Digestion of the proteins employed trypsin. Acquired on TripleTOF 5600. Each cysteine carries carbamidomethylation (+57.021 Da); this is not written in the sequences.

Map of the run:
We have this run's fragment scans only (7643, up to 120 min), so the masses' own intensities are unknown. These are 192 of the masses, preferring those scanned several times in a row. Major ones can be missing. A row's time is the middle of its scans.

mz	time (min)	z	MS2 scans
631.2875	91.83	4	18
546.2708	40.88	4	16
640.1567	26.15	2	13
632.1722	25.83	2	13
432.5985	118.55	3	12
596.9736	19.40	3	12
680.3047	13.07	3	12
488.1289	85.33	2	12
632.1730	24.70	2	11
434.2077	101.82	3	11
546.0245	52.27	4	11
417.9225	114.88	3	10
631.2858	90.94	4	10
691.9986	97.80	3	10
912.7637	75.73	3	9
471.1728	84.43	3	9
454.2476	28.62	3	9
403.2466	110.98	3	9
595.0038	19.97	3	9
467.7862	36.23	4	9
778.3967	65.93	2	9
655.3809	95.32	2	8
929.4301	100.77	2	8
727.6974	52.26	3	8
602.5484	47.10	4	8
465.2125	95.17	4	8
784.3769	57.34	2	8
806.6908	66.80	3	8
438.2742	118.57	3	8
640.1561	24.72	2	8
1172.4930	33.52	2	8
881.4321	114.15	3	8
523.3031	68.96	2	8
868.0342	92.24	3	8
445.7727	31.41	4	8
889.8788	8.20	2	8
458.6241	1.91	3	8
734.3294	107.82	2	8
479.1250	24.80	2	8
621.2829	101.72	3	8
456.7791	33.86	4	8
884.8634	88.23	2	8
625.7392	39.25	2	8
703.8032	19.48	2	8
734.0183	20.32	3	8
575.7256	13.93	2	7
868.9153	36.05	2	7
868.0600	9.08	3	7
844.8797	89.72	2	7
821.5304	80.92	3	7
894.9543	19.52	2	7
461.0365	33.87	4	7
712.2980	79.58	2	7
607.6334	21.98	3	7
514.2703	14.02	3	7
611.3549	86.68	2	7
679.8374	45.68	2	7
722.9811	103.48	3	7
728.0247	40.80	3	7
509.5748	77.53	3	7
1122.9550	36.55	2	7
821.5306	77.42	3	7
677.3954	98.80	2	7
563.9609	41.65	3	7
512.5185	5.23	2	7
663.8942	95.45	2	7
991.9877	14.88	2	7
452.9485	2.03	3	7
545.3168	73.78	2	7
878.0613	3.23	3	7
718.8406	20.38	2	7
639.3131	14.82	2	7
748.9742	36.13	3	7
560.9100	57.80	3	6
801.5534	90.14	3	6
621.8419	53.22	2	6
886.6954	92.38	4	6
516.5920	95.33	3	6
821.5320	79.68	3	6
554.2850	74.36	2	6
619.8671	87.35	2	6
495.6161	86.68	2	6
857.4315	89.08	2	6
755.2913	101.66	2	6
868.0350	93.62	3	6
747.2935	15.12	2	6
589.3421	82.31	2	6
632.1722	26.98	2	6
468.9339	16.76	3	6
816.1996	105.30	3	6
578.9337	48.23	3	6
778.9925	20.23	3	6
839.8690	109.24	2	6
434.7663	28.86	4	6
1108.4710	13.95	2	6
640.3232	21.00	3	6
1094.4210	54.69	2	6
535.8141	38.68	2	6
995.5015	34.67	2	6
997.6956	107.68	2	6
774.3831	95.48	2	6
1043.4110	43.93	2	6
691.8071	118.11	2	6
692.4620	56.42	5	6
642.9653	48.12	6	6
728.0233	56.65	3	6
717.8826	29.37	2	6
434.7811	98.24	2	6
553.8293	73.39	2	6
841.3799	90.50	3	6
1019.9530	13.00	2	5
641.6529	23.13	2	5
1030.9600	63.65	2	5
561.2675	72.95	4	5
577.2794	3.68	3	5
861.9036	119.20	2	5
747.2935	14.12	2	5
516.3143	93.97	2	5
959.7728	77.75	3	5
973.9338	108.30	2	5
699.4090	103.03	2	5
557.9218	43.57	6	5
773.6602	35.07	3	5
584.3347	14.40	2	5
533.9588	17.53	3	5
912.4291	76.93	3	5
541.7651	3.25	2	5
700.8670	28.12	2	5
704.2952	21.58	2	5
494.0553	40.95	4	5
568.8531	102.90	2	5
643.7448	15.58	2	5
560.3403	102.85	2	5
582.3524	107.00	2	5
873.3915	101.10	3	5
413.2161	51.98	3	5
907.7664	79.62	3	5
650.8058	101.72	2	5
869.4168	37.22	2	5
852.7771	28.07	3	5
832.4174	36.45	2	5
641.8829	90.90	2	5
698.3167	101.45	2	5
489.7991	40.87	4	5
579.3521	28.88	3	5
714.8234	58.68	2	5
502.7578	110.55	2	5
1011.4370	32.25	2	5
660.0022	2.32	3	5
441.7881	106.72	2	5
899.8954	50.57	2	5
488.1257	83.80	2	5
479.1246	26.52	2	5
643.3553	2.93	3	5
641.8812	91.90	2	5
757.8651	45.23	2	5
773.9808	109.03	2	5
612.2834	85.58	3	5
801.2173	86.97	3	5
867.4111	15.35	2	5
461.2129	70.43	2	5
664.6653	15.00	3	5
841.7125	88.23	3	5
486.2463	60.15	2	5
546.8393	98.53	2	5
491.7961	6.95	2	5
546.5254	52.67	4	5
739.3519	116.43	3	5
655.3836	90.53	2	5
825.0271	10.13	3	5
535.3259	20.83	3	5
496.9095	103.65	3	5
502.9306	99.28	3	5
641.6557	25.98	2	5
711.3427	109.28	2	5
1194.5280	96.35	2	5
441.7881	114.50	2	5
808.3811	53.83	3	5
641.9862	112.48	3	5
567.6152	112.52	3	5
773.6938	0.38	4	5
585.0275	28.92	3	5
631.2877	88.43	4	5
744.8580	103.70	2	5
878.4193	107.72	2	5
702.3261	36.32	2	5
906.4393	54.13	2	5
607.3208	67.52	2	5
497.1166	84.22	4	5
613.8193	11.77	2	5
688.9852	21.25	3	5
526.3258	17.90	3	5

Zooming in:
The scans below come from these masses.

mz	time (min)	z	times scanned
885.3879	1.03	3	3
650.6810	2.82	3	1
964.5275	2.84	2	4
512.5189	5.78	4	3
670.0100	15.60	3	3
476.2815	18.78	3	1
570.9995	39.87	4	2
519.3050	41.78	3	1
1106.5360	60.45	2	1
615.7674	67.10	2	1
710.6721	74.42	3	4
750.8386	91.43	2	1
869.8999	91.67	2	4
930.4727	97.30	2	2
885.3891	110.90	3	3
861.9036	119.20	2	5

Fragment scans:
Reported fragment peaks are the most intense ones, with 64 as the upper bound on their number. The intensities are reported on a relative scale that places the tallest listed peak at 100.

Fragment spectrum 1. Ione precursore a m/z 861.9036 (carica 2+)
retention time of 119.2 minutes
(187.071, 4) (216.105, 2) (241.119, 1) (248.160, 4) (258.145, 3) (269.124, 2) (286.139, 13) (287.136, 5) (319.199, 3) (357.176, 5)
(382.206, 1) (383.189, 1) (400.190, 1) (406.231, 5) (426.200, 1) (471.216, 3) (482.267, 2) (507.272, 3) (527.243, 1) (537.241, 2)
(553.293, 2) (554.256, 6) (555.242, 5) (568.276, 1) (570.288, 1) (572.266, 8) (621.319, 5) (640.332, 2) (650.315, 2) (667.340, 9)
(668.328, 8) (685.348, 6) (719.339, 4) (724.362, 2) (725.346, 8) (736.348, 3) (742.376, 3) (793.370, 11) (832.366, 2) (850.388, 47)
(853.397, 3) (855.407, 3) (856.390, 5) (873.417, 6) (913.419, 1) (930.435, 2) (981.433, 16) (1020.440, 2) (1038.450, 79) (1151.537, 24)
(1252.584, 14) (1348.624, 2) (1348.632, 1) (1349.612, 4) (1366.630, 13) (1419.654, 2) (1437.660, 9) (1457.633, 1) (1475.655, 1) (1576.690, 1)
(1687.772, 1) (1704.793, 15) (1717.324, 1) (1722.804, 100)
Candidate peptides: {"DAVANTLGMGGDNTSATK": "confident, 98%"}
Assignments: 187.071 is b2, 248.160 is y2, 258.145 is a3, 269.124 is int ANT-H2O, 286.139 is b3, 287.136 is int ANT, 319.199 is y3, 357.176 is b4, 406.231 is y4, 471.216 is b5, 507.272 is y5, 554.256 is b6-H2O, 555.242 is b6-NH3, 572.266 is b6, 621.319 is y6, 667.340 is b7-H2O, 668.328 is b7-NH3, 685.348 is b7, 719.339 is y15²⁺, 724.362 is b8-H2O, 725.346 is b8-NH3, 736.348 is y7, 742.376 is b8, 793.370 is y8, 832.366 is y9-H2O, 850.388 is y9, 853.397 is p-NH3²⁺, 855.407 is b9-H2O, 856.390 is b9-NH3, 873.417 is b9, 913.419 is b10-NH3, 930.435 is b10, 981.433 is y10, 1020.440 is y11-H2O, 1038.450 is y11, 1151.537 is y12, 1252.584 is y13, 1348.624 is y14-H2O, 1349.612 is y14-NH3, 1366.630 is y14, 1419.654 is y15-H2O, 1437.660 is y15, 1457.633 is b16-H2O, 1475.655 is b16, 1576.690 is b17, 1722.804 is p

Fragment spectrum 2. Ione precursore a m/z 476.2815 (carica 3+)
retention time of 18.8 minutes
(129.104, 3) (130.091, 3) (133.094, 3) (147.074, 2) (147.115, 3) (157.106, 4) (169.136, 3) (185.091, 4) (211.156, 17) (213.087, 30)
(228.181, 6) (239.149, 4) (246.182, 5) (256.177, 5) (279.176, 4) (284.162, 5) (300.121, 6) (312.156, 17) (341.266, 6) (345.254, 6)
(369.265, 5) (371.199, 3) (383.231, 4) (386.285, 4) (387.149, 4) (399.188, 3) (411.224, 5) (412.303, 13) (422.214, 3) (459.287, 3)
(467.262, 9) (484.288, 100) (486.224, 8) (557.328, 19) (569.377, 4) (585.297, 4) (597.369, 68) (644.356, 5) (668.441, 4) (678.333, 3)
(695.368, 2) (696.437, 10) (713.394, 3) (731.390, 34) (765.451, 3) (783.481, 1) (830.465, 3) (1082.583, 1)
Candidate peptides: {"RVIDLVSSPDVVK": "confident, 99%"}
Assignments: 129.104 is y1-H2O, 147.115 is y1, 185.091 is int SP, 213.087 is int PD, 228.181 is a2, 239.149 is b2-NH3, 246.182 is y2, 256.177 is b2, 300.121 is int SPD, 312.156 is int PDV, 341.266 is a3, 345.254 is y3, 369.265 is b3, 383.231 is b7-H2O²⁺, 387.149 is int SSPD, 399.188 is int SPDV, 411.224 is int PDVV, 467.262 is b4-NH3, 484.288 is b4, 557.328 is y5, 569.377 is a5, 597.369 is b5, 644.356 is y6, 668.441 is a6, 696.437 is b6, 713.394 is y7-H2O, 731.390 is y7, 765.451 is b7-H2O, 783.481 is b7, 830.465 is y8, 1082.583 is b10

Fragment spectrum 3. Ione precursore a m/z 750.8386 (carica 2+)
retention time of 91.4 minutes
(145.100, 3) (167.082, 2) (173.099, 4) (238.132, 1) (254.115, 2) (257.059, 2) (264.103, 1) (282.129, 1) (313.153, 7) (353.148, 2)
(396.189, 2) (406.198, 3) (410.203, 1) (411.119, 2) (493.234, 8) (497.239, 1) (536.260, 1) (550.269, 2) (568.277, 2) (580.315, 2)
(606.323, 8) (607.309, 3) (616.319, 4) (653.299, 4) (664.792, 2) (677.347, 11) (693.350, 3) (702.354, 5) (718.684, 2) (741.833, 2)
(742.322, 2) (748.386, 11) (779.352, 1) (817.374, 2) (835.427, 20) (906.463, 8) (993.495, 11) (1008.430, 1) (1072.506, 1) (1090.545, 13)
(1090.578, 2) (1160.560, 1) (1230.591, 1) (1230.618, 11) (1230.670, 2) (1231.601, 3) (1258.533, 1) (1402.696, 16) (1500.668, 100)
Candidate peptides: {"TAAS[Phospho]PSASAALSSSGR": "confident, 98%"}
Assignments: 313.153 is b4-H3PO4, 406.198 is y4, 410.203 is b5-H3PO4, 411.119 is b4, 493.234 is y5, 497.239 is b6-H3PO4, 568.277 is b7-H3PO4, 606.323 is y6, 664.792 is y14²⁺, 677.347 is y7, 741.833 is p-H2O²⁺, 742.322 is p-NH3²⁺, 748.386 is y8, 835.427 is y9, 906.463 is y10, 993.495 is y11, 1008.430 is b11, 1090.545 is y12, 1230.618 is y14-H3PO4, 1500.668 is p

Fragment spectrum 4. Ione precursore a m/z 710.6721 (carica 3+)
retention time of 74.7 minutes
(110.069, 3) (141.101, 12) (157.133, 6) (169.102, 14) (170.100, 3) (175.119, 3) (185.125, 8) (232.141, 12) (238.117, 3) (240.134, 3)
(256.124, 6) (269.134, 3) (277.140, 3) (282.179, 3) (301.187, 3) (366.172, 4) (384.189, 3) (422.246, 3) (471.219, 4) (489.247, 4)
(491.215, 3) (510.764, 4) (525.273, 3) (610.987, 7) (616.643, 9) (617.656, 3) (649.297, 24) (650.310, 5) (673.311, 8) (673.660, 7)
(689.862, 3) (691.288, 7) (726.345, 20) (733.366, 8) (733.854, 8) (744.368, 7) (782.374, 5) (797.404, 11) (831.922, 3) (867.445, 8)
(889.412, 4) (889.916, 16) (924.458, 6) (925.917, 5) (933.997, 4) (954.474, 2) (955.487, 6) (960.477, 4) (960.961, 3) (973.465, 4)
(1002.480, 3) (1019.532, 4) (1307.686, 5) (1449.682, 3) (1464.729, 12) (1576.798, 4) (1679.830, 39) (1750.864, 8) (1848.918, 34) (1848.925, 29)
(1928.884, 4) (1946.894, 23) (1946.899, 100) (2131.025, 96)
Candidate peptides: {"IAPASQS[Phospho]ASSLHRPASQEGR": "doubtful, 30%", "IAPASQSASS[Phospho]LHRPASQEGR": "doubtful, 15%", "IAPASQSAS[Phospho]SLHRPASQEGR": "doubtful, 15%", "IAPAS[Phospho]QSASSLHRPASQEGR": "doubtful, 15%"}
Assignments (best match): 110.069 is Imm-H, 157.133 is a2, 175.119 is y1, 185.125 is b2, 232.141 is y2, 240.134 is int APA, 282.179 is b3, 384.189 is int PASQ, 422.246 is b5-H2O, 489.247 is y4, 726.345 is y7-H2O, 733.854 is b14-NH3²⁺, 744.368 is y7, 889.412 is y16²⁺, 924.458 is y18-H3PO4²⁺, 973.465 is y18²⁺, 1019.532 is y9-H2O, 1464.729 is y14-H3PO4, 1679.830 is y16-H3PO4, 1750.864 is y17-H3PO4, 1928.884 is y18-NH3

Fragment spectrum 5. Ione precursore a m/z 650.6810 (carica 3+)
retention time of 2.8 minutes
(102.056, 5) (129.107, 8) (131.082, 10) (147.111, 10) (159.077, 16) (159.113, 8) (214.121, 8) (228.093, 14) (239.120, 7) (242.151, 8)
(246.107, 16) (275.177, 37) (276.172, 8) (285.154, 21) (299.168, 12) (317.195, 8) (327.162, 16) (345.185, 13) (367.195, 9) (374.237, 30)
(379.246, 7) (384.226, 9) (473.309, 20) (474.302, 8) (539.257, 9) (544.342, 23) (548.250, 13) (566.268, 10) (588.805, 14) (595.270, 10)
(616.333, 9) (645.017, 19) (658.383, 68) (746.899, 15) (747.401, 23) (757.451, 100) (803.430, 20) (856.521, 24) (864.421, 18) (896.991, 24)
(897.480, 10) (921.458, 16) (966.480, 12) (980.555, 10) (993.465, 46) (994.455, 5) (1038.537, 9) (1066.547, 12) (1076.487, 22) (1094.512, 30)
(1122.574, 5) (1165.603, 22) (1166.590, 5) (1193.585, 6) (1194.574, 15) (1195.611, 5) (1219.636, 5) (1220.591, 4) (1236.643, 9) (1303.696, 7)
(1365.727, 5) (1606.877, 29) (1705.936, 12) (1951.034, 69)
Candidate peptides: {"TGSVLQQAGETVVNAVVGAK plus a sodium ion in place of a proton (+21.982 Da), site not determined": "fairly confident, 90%"}
Assignments: 131.082 is a2, 147.111 is y1, 159.077 is b2, 242.151 is int LQ, 246.107 is b3, 285.154 is int VNA, 327.162 is b4-H2O, 374.237 is y4, 473.309 is y5, 544.342 is y6, 645.017 is p-NH3³⁺, 658.383 is y7, 746.899 is y15²⁺, 747.401 is y15²⁺ iso1, 757.451 is y8, 803.430 is y16²⁺, 856.521 is y9, 993.465 is b10, 1076.487 is b11-H2O, 1094.512 is b11, 1165.603 is y12, 1193.585 is b12, 1219.636 is y13-NH3, 1236.643 is y13

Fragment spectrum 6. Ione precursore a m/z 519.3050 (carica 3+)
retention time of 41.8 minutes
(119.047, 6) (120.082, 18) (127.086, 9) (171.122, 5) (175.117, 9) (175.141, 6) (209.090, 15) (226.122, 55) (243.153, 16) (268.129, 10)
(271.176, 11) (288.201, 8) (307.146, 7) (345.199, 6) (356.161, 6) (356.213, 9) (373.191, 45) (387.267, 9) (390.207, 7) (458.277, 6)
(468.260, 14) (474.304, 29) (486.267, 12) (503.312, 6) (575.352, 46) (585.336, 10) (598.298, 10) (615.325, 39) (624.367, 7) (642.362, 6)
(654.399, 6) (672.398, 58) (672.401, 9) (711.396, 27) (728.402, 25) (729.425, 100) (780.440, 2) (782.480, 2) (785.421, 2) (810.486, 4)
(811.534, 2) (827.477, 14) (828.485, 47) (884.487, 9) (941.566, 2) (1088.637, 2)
Candidate peptides: {"NKPQFLVGPTSVLR": "confident, 99%"}
Assignments: 120.082 is Imm-F, 175.117 is y1, 226.122 is b2-NH3, 271.176 is y2-NH3, 288.201 is y2, 356.213 is y7-H2O²⁺, 387.267 is y3, 468.260 is b4, 474.304 is y4, 486.267 is int PQFL, 575.352 is y5, 585.336 is int PQFLV, 598.298 is b5-NH3, 615.325 is b5, 654.399 is y6-H2O, 672.401 is y6, 711.396 is y7-H2O, 728.402 is b6, 729.425 is y7, 810.486 is y8-H2O, 827.477 is b7, 828.485 is y8, 884.487 is b8, 941.566 is y9, 1088.637 is y10

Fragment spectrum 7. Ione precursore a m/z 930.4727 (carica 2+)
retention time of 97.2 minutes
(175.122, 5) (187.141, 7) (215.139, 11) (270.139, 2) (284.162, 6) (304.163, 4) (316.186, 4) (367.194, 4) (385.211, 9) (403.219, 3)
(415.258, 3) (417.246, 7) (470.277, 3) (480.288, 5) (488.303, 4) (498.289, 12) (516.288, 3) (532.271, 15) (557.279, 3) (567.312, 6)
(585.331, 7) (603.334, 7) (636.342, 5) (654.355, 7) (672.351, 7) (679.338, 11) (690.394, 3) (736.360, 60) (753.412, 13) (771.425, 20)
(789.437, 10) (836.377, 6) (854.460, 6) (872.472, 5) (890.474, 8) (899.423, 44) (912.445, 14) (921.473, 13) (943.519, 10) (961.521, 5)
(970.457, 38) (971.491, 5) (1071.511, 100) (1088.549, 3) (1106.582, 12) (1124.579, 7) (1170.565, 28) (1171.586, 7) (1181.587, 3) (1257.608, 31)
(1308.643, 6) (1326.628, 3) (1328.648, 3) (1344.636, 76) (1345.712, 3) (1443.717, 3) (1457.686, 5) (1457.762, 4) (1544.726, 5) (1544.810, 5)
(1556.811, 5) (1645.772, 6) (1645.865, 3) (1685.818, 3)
Candidate peptides: {"TLTSLSSVTAYGFDLER": "confident, 99%"}
Assignments: 175.122 is y1, 187.141 is a2, 215.139 is b2, 304.163 is y2, 316.186 is b3, 385.211 is b4-H2O, 403.219 is b4, 415.258 is int LTSL, 417.246 is y3, 498.289 is b5-H2O, 532.271 is y4, 585.331 is b6-H2O, 603.334 is b6, 672.351 is b7-H2O, 679.338 is y5, 736.360 is y6, 771.425 is b8-H2O, 789.437 is b8, 872.472 is b9-H2O, 890.474 is b9, 899.423 is y7, 921.473 is p-H2O²⁺, 943.519 is b10-H2O, 961.521 is b10, 970.457 is y8, 1071.511 is y9, 1106.582 is b11-H2O, 1124.579 is b11, 1170.565 is y10, 1181.587 is b12, 1257.608 is y11, 1326.628 is y12-H2O, 1328.648 is b13, 1344.636 is y12, 1443.717 is b14, 1685.818 is b16

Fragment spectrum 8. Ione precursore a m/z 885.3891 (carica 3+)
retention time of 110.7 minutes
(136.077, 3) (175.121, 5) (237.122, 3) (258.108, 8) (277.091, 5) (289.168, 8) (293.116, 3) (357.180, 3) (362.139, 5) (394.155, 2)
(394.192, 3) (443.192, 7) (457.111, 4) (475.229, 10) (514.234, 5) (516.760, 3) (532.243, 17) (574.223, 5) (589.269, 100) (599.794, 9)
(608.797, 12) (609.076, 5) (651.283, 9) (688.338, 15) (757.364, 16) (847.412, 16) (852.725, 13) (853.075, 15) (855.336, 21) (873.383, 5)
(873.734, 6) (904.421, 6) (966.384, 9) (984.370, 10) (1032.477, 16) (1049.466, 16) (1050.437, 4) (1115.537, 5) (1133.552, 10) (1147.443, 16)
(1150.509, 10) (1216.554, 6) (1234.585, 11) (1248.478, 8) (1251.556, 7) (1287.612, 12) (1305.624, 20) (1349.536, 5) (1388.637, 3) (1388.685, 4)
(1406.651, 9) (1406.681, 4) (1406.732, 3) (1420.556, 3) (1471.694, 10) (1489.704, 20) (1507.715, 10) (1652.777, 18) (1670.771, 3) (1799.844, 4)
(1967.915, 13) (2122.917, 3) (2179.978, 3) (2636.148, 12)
Candidate peptides: {"[Acetyl]-SGAQGAHPVGQTTATTYES[Phospho]VGGGENR": "confident, 99%"}
Assignments: 136.077 is Imm-Y, 175.121 is y1, 258.108 is b3, 289.168 is y2, 293.116 is int YE, 443.192 is b5, 475.229 is y4, 514.234 is b6, 532.243 is y5, 574.223 is y10²⁺, 589.269 is y6, 608.797 is b13-H2O²⁺, 651.283 is b7, 688.338 is y7, 757.364 is y8-H3PO4, 847.412 is b9, 852.725 is p-H3PO4³⁺, 855.336 is y8, 904.421 is b10, 966.384 is y9-H2O, 984.370 is y9, 1032.477 is b11, 1049.466 is y10-H3PO4, 1115.537 is b12-H2O, 1133.552 is b12, 1147.443 is y10, 1150.509 is y11-H3PO4, 1216.554 is b13-H2O, 1234.585 is b13, 1248.478 is y11, 1251.556 is y12-H3PO4, 1287.612 is b14-H2O, 1305.624 is b14, 1349.536 is y12, 1388.637 is b15-H2O, 1406.651 is b15, 1420.556 is y13, 1489.704 is b16-H2O, 1507.715 is b16, 1652.777 is b17-H2O, 1670.771 is b17, 1799.844 is b18, 1967.915 is b20-H3PO4, 2122.917 is b21

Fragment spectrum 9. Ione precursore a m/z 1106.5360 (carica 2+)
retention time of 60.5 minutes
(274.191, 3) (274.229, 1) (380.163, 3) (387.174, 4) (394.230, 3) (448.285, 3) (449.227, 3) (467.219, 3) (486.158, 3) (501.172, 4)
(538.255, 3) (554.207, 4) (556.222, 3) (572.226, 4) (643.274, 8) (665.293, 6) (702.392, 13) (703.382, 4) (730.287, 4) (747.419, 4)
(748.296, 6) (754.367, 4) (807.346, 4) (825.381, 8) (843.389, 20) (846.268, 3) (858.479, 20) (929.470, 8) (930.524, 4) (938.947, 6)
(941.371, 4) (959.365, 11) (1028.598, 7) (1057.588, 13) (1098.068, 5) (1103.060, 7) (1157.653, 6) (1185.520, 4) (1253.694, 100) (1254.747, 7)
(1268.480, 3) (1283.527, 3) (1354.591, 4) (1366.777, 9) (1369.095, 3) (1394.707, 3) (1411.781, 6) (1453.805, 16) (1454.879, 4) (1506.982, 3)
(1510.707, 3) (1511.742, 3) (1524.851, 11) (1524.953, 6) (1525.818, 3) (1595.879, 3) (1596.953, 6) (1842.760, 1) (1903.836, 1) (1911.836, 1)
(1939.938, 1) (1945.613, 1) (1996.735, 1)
Candidate peptides: {"S[Phospho]SSTSSAASLPGAVAGVGGISNVR": "doubtful, 35%", "SSSTS[Phospho]SAASLPGAVAGVGGISNVR": "doubtful, 15%", "SSS[Phospho]TSSAASLPGAVAGVGGISNVR": "doubtful, 10%", "SSSTSS[Phospho]AASLPGAVAGVGGISNVR": "doubtful, 10%"}
Assignments (best match): 274.191 is y2, 702.392 is y7, 748.296 is b9-H3PO4, 858.479 is y9, 941.371 is b10-H2O, 959.365 is b10, 1028.598 is y11, 1253.694 is y14, 1283.527 is b14, 1354.591 is b15, 1366.777 is y15, 1453.805 is y16, 1510.707 is b17, 1524.851 is y17, 1595.879 is y18, 1939.938 is b23-H3PO4

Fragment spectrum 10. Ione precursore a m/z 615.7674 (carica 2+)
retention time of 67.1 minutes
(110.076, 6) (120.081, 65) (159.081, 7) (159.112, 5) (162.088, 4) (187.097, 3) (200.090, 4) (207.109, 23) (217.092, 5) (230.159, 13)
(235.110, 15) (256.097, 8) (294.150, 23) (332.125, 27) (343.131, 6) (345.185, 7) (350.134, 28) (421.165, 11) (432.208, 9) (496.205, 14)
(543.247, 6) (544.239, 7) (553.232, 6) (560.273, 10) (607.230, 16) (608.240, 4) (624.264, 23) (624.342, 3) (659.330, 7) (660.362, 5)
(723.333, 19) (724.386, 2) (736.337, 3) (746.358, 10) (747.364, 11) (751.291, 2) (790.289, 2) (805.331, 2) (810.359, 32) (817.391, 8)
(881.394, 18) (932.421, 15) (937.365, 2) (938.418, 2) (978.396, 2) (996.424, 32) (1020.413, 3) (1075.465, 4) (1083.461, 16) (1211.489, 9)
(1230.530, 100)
Candidate peptides: {"FSDASVQSDM[Oxidation]K": "confident, 99%"}
Assignments: 120.081 is Imm-F, 207.109 is a2, 235.110 is b2, 294.150 is y2, 332.125 is b3-H2O, 350.134 is b3, 421.165 is b4, 432.208 is y8-H2O²⁺, 496.205 is y4, 607.230 is y5-NH3, 624.264 is y5, 659.330 is y6-CH4SO, 723.333 is y6, 805.331 is b8-NH3, 810.359 is y7, 881.394 is y8, 996.424 is y9, 1083.461 is y10, 1230.530 is p

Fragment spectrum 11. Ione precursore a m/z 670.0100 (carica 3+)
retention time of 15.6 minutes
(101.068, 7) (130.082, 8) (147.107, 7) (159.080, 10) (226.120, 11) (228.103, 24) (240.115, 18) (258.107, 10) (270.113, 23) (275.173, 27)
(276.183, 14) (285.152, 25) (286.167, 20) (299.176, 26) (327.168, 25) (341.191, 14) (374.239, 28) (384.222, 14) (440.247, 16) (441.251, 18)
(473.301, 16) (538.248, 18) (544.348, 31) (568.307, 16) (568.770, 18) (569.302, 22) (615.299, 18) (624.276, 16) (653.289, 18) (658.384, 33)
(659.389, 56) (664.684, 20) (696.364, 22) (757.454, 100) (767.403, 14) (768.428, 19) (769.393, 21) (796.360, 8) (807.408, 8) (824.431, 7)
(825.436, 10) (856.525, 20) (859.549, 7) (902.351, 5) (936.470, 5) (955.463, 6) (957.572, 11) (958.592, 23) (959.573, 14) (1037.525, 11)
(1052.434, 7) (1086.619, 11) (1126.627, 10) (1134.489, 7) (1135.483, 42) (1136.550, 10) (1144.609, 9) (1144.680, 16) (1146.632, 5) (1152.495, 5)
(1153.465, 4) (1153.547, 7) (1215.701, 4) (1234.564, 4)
Relative to scan 5, the neutral mass is about 57.99 Da heavier. Shared peaks include scan 5's y4, y5, y6, y7, y8 and y9. Shifted by that mass: that scan's b11 to 1152.495.
Candidate peptides: {"TGS[Phospho]VLQQAGETVVNAVVGAK": "leaning, 75%", "T[Phospho]GSVLQQAGETVVNAVVGAK": "doubtful, 25%"}
Assignments (best match): 258.107 is int AGE, 275.173 is y3, 327.168 is b4-H3PO4, 374.239 is y4, 384.222 is int VVNA, 440.247 is b5-H3PO4, 473.301 is y5, 544.348 is y6, 568.307 is b6-H3PO4, 658.384 is y7, 696.364 is b7-H3PO4, 757.454 is y8, 767.403 is b8-H3PO4, 824.431 is b9-H3PO4, 856.525 is y9, 957.572 is y10, 1086.619 is y11, 1126.627 is y12-NH3, 1134.489 is b11-H2O, 1135.483 is b11-NH3, 1152.495 is b11

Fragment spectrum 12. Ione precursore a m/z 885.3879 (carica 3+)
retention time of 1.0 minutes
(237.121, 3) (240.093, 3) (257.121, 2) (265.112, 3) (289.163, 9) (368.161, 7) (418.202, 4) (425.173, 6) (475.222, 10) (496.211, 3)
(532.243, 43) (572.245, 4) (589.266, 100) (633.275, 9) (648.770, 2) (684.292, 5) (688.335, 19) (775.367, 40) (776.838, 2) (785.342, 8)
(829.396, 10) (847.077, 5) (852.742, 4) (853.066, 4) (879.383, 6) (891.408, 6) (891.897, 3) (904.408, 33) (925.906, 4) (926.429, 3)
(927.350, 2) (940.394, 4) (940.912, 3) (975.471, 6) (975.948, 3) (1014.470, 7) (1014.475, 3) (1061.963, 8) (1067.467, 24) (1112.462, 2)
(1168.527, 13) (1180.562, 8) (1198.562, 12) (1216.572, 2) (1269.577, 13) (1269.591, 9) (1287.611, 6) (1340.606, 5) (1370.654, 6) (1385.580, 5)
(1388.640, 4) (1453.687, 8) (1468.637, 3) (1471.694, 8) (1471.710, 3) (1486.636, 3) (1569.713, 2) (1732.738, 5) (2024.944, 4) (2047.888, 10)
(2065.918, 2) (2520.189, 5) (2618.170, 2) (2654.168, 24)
Same precursor as scan 8, but 110 min earlier. A modification may sit on another residue here, which would move the fragments between the two sites. Recurring here: that scan's y2, y4, y5, y6 and y7.
Candidate peptides: {"[Acetyl]-S[Phospho]GAQGAHPVGQTTATTYESVGGGENR": "confident, 99%"}
Assignments: 240.093 is b3-H3PO4, 289.163 is y2, 368.161 is b4-H3PO4, 418.202 is y3, 425.173 is b5-H3PO4, 475.222 is y4, 496.211 is b6-H3PO4, 532.243 is y5, 572.245 is y6-NH3, 589.266 is y6, 633.275 is b7-H3PO4, 648.770 is b13-H2O²⁺, 684.292 is b14-H2O²⁺, 688.335 is y7, 775.367 is y8, 785.342 is b16-H2O²⁺, 829.396 is b9-H3PO4, 852.742 is p-H3PO4³⁺, 879.383 is p-H2O³⁺, 891.408 is b18-H3PO4²⁺, 904.408 is y9, 940.394 is b18²⁺, 1014.475 is b11-H3PO4, 1061.963 is b21²⁺, 1067.467 is y10, 1112.462 is b11, 1168.527 is y11, 1216.572 is b13-H3PO4, 1269.577 is y12, 1287.611 is b14-H3PO4, 1340.606 is y13, 1385.580 is b14, 1388.640 is b15-H3PO4, 1468.637 is b15-H2O, 1486.636 is b15, 1732.738 is b17-H2O, 2024.944 is b21-H3PO4, 2047.888 is b20-H2O, 2065.918 is b20

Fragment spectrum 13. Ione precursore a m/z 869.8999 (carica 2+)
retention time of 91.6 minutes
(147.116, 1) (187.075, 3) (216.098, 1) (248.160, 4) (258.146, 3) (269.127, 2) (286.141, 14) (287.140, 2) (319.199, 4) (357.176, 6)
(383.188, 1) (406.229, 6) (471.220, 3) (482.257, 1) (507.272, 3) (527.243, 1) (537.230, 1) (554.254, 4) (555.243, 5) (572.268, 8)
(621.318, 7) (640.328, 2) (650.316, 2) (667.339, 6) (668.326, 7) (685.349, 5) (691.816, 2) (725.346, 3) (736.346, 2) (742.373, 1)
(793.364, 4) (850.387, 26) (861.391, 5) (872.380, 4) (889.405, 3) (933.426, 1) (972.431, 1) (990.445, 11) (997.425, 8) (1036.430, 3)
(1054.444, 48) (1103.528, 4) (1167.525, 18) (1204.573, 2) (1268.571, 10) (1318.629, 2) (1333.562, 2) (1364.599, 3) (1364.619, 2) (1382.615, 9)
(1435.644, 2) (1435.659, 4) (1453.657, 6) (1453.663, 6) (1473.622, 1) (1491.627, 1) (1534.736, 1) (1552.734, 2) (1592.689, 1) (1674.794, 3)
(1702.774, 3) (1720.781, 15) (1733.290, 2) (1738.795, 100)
Against scan 1, the neutral mass is about 15.99 Da heavier. The peaks in common include that scan's y2, y3, y4, y5, y6, y7, y8 and y9. Moved by the same mass: that scan's b9 to 889.405, b16 to 1491.627, b17 to 1592.689, y10 to 997.425, y11 to 1054.444.
Candidate peptides: {"DAVANTLGM[Oxidation]GGDNTSATK": "confident, 98%"}
Assignments: 187.075 is b2, 216.098 is int NT, 248.160 is y2, 258.146 is a3, 286.141 is b3, 319.199 is y3, 357.176 is b4, 406.229 is y4, 471.220 is b5, 507.272 is y5, 554.254 is b6-H2O, 555.243 is b6-NH3, 572.268 is b6, 621.318 is y6, 667.339 is b7-H2O, 668.326 is b7-NH3, 685.349 is b7, 691.816 is y14²⁺, 725.346 is b8-NH3, 736.346 is y7, 742.373 is b8, 793.364 is y8, 850.387 is y9, 861.391 is p-NH3²⁺, 872.380 is b9-NH3, 889.405 is b9, 933.426 is y10-CH4SO, 990.445 is y11-CH4SO, 997.425 is y10, 1036.430 is y11-H2O, 1054.444 is y11, 1103.528 is y12-CH4SO, 1167.525 is y12, 1204.573 is y13-CH4SO, 1268.571 is y13, 1318.629 is y14-CH4SO, 1333.562 is b14, 1364.619 is y14-H2O, 1382.615 is y14, 1435.644 is y15-H2O, 1453.657 is y15, 1473.622 is b16-H2O, 1491.627 is b16, 1534.736 is y16-H2O, 1552.734 is y16, 1592.689 is b17, 1738.795 is p

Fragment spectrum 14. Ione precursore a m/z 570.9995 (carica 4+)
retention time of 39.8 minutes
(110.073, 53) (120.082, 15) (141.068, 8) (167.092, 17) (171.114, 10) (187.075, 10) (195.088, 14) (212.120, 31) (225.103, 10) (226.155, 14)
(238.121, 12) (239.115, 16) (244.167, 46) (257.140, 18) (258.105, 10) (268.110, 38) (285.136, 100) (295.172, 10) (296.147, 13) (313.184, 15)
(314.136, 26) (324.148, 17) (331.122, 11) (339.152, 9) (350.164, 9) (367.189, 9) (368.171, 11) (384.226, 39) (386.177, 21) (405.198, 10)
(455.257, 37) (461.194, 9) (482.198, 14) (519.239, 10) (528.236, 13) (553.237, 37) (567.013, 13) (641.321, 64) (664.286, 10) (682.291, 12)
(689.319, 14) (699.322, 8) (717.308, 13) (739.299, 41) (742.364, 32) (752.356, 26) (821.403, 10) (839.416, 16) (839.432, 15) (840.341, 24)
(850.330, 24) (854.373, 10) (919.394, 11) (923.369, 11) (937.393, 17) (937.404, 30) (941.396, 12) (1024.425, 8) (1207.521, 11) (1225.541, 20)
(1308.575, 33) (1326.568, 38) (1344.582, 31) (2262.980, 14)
Candidate peptides: {"FHTHGHHSNSTTPTGEAAS[Phospho]PK": "confident, 99%"}
Assignments: 110.073 is Imm-H, 120.082 is Imm-F, 167.092 is int HG-CO, 195.088 is int HG, 226.155 is y2-H2O, 239.115 is int HT, 244.167 is y2, 257.140 is a2, 285.136 is b2, 313.184 is y3-H3PO4, 350.164 is b6-H2O²⁺, 368.171 is b3-H2O, 384.226 is y4-H3PO4, 386.177 is b3, 455.257 is y5-H3PO4, 482.198 is y4, 528.236 is b9²⁺, 553.237 is y5, 641.321 is y7-H3PO4, 664.286 is b12-NH3²⁺, 682.291 is y6, 689.319 is a6, 699.322 is b6-H2O, 717.308 is b6, 739.299 is y7, 742.364 is y8-H3PO4, 839.432 is y9-H3PO4, 840.341 is y8, 854.373 is b7, 919.394 is y9-H2O, 937.404 is y9, 941.396 is b8, 1225.541 is b11-H2O, 1326.568 is b12-H2O, 1344.582 is b12

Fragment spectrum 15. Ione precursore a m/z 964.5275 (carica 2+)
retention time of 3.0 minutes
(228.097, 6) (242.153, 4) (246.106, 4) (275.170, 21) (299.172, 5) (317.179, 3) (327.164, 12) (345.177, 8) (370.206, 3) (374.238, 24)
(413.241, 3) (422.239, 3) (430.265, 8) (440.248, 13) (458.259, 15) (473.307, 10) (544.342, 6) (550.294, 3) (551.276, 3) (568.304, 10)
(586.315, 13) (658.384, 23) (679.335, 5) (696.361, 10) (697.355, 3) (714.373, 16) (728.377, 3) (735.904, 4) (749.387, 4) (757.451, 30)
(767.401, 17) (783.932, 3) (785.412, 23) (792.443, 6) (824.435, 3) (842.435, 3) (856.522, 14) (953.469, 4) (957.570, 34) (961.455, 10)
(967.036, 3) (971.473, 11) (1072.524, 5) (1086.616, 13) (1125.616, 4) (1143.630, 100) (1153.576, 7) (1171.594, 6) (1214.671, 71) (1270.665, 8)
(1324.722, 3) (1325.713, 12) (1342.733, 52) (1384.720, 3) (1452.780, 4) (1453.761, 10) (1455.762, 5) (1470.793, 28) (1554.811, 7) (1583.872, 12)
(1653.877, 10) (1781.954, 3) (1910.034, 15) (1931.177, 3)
Against scan 5, this peptide measures about 21.98 Da lighter. Recurring here: scan 5's b3, y4, y5, y6, y7, y8 and y9. Moved by the same mass: that scan's b10 to 971.473, b11 to 1072.524, b12 to 1171.594, y12 to 1143.630, y13 to 1214.671.
Candidate peptides: {"TGSVLQQAGETVVNAVVGAK": "confident, 99%"}
Assignments: 228.097 is b3-H2O, 246.106 is b3, 275.170 is y3, 317.179 is a4, 327.164 is b4-H2O, 345.177 is b4, 370.206 is int LQQ, 374.238 is y4, 430.265 is a5, 440.248 is b5-H2O, 458.259 is b5, 473.307 is y5, 544.342 is y6, 568.304 is b6-H2O, 586.315 is b6, 658.384 is y7, 696.361 is b7-H2O, 697.355 is b7-NH3, 714.373 is b7, 735.904 is y15²⁺, 757.451 is y8, 767.401 is b8-H2O, 783.932 is y16-NH3²⁺, 785.412 is b8, 792.443 is y16²⁺, 824.435 is b9-H2O, 842.435 is b9, 856.522 is y9, 953.469 is b10-H2O, 957.570 is y10, 971.473 is b10, 1072.524 is b11, 1086.616 is y11, 1125.616 is y12-H2O, 1143.630 is y12, 1153.576 is b12-H2O, 1171.594 is b12, 1214.671 is y13, 1270.665 is b13, 1324.722 is y14-H2O, 1325.713 is y14-NH3, 1342.733 is y14, 1384.720 is b14, 1452.780 is y15-H2O, 1453.761 is y15-NH3, 1455.762 is b15, 1470.793 is y15, 1554.811 is b16, 1583.872 is y16, 1653.877 is b17, 1781.954 is b19

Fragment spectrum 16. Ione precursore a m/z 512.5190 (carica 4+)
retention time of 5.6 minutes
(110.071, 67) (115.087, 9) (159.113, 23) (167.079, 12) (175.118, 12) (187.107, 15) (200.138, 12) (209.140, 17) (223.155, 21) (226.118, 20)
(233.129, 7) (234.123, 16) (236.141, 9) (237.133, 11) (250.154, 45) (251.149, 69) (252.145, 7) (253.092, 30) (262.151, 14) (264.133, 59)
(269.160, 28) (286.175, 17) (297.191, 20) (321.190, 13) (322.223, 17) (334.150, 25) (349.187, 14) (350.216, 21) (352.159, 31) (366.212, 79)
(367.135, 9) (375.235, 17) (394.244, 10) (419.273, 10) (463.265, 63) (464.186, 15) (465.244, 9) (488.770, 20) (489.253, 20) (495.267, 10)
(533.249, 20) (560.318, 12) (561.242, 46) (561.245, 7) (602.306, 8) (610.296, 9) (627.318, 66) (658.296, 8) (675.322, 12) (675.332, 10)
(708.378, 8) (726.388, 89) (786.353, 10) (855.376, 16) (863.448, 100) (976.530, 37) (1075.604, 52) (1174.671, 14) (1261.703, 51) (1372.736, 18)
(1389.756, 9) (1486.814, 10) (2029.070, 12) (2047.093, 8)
Candidate peptides: {"KAS[Phospho]PPPQSVVLHVDHLSR": "confident, 99%"}
Assignments: 110.071 is Imm-H, 159.113 is int SV-CO, 175.118 is y1, 187.107 is int SV, 200.138 is b2, 209.140 is int HV-CO, 223.155 is int LH-CO, 226.118 is int PQ, 237.133 is int HV, 251.149 is int LH, 253.092 is int DH, 262.151 is y2, 269.160 is b3-H3PO4, 286.175 is int SVV, 350.216 is int VLH, 352.159 is int HVD, 366.212 is b4-H3PO4, 367.135 is b3, 375.235 is y3, 463.265 is b5-H3PO4, 464.186 is b4, 465.244 is int LHVD, 488.770 is y8²⁺, 495.267 is y4-NH3, 533.249 is a5, 560.318 is b6-H3PO4, 561.245 is b5, 610.296 is y5-NH3, 627.318 is y5, 658.296 is b6, 708.378 is y6-H2O, 726.388 is y6, 786.353 is b7, 855.376 is b8-H2O, 863.448 is y7, 976.530 is y8, 1075.604 is y9, 1174.671 is y10, 1261.703 is y11, 1372.736 is y12-NH3, 1389.756 is y12, 1486.814 is y13

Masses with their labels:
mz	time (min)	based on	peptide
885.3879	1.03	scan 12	[Acetyl]-S[Phospho]GAQGAHPVGQTTATTYESVGGGENR
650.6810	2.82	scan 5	TGSVLQQAGETVVNAVVGAK, carrying a sodium ion in place of a proton (+21.982 Da) at an undetermined site
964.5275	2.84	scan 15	TGSVLQQAGETVVNAVVGAK
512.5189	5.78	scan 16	KAS[Phospho]PPPQSVVLHVDHLSR
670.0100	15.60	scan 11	TGS[Phospho]VLQQAGETVVNAVVGAK (site uncertain)
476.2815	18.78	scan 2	RVIDLVSSPDVVK
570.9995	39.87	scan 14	FHTHGHHSNSTTPTGEAAS[Phospho]PK
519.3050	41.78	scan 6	NKPQFLVGPTSVLR
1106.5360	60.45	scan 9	S[Phospho]SSTSSAASLPGAVAGVGGISNVR (only a guess)
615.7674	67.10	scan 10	FSDASVQSDM[Oxidation]K
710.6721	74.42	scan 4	IAPASQS[Phospho]ASSLHRPASQEGR (only a guess)
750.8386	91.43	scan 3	TAAS[Phospho]PSASAALSSSGR
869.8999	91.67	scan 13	DAVANTLGM[Oxidation]GGDNTSATK
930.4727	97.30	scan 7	TLTSLSSVTAYGFDLER
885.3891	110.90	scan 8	[Acetyl]-SGAQGAHPVGQTTATTYES[Phospho]VGGGENR
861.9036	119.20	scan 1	DAVANTLGMGGDNTSATK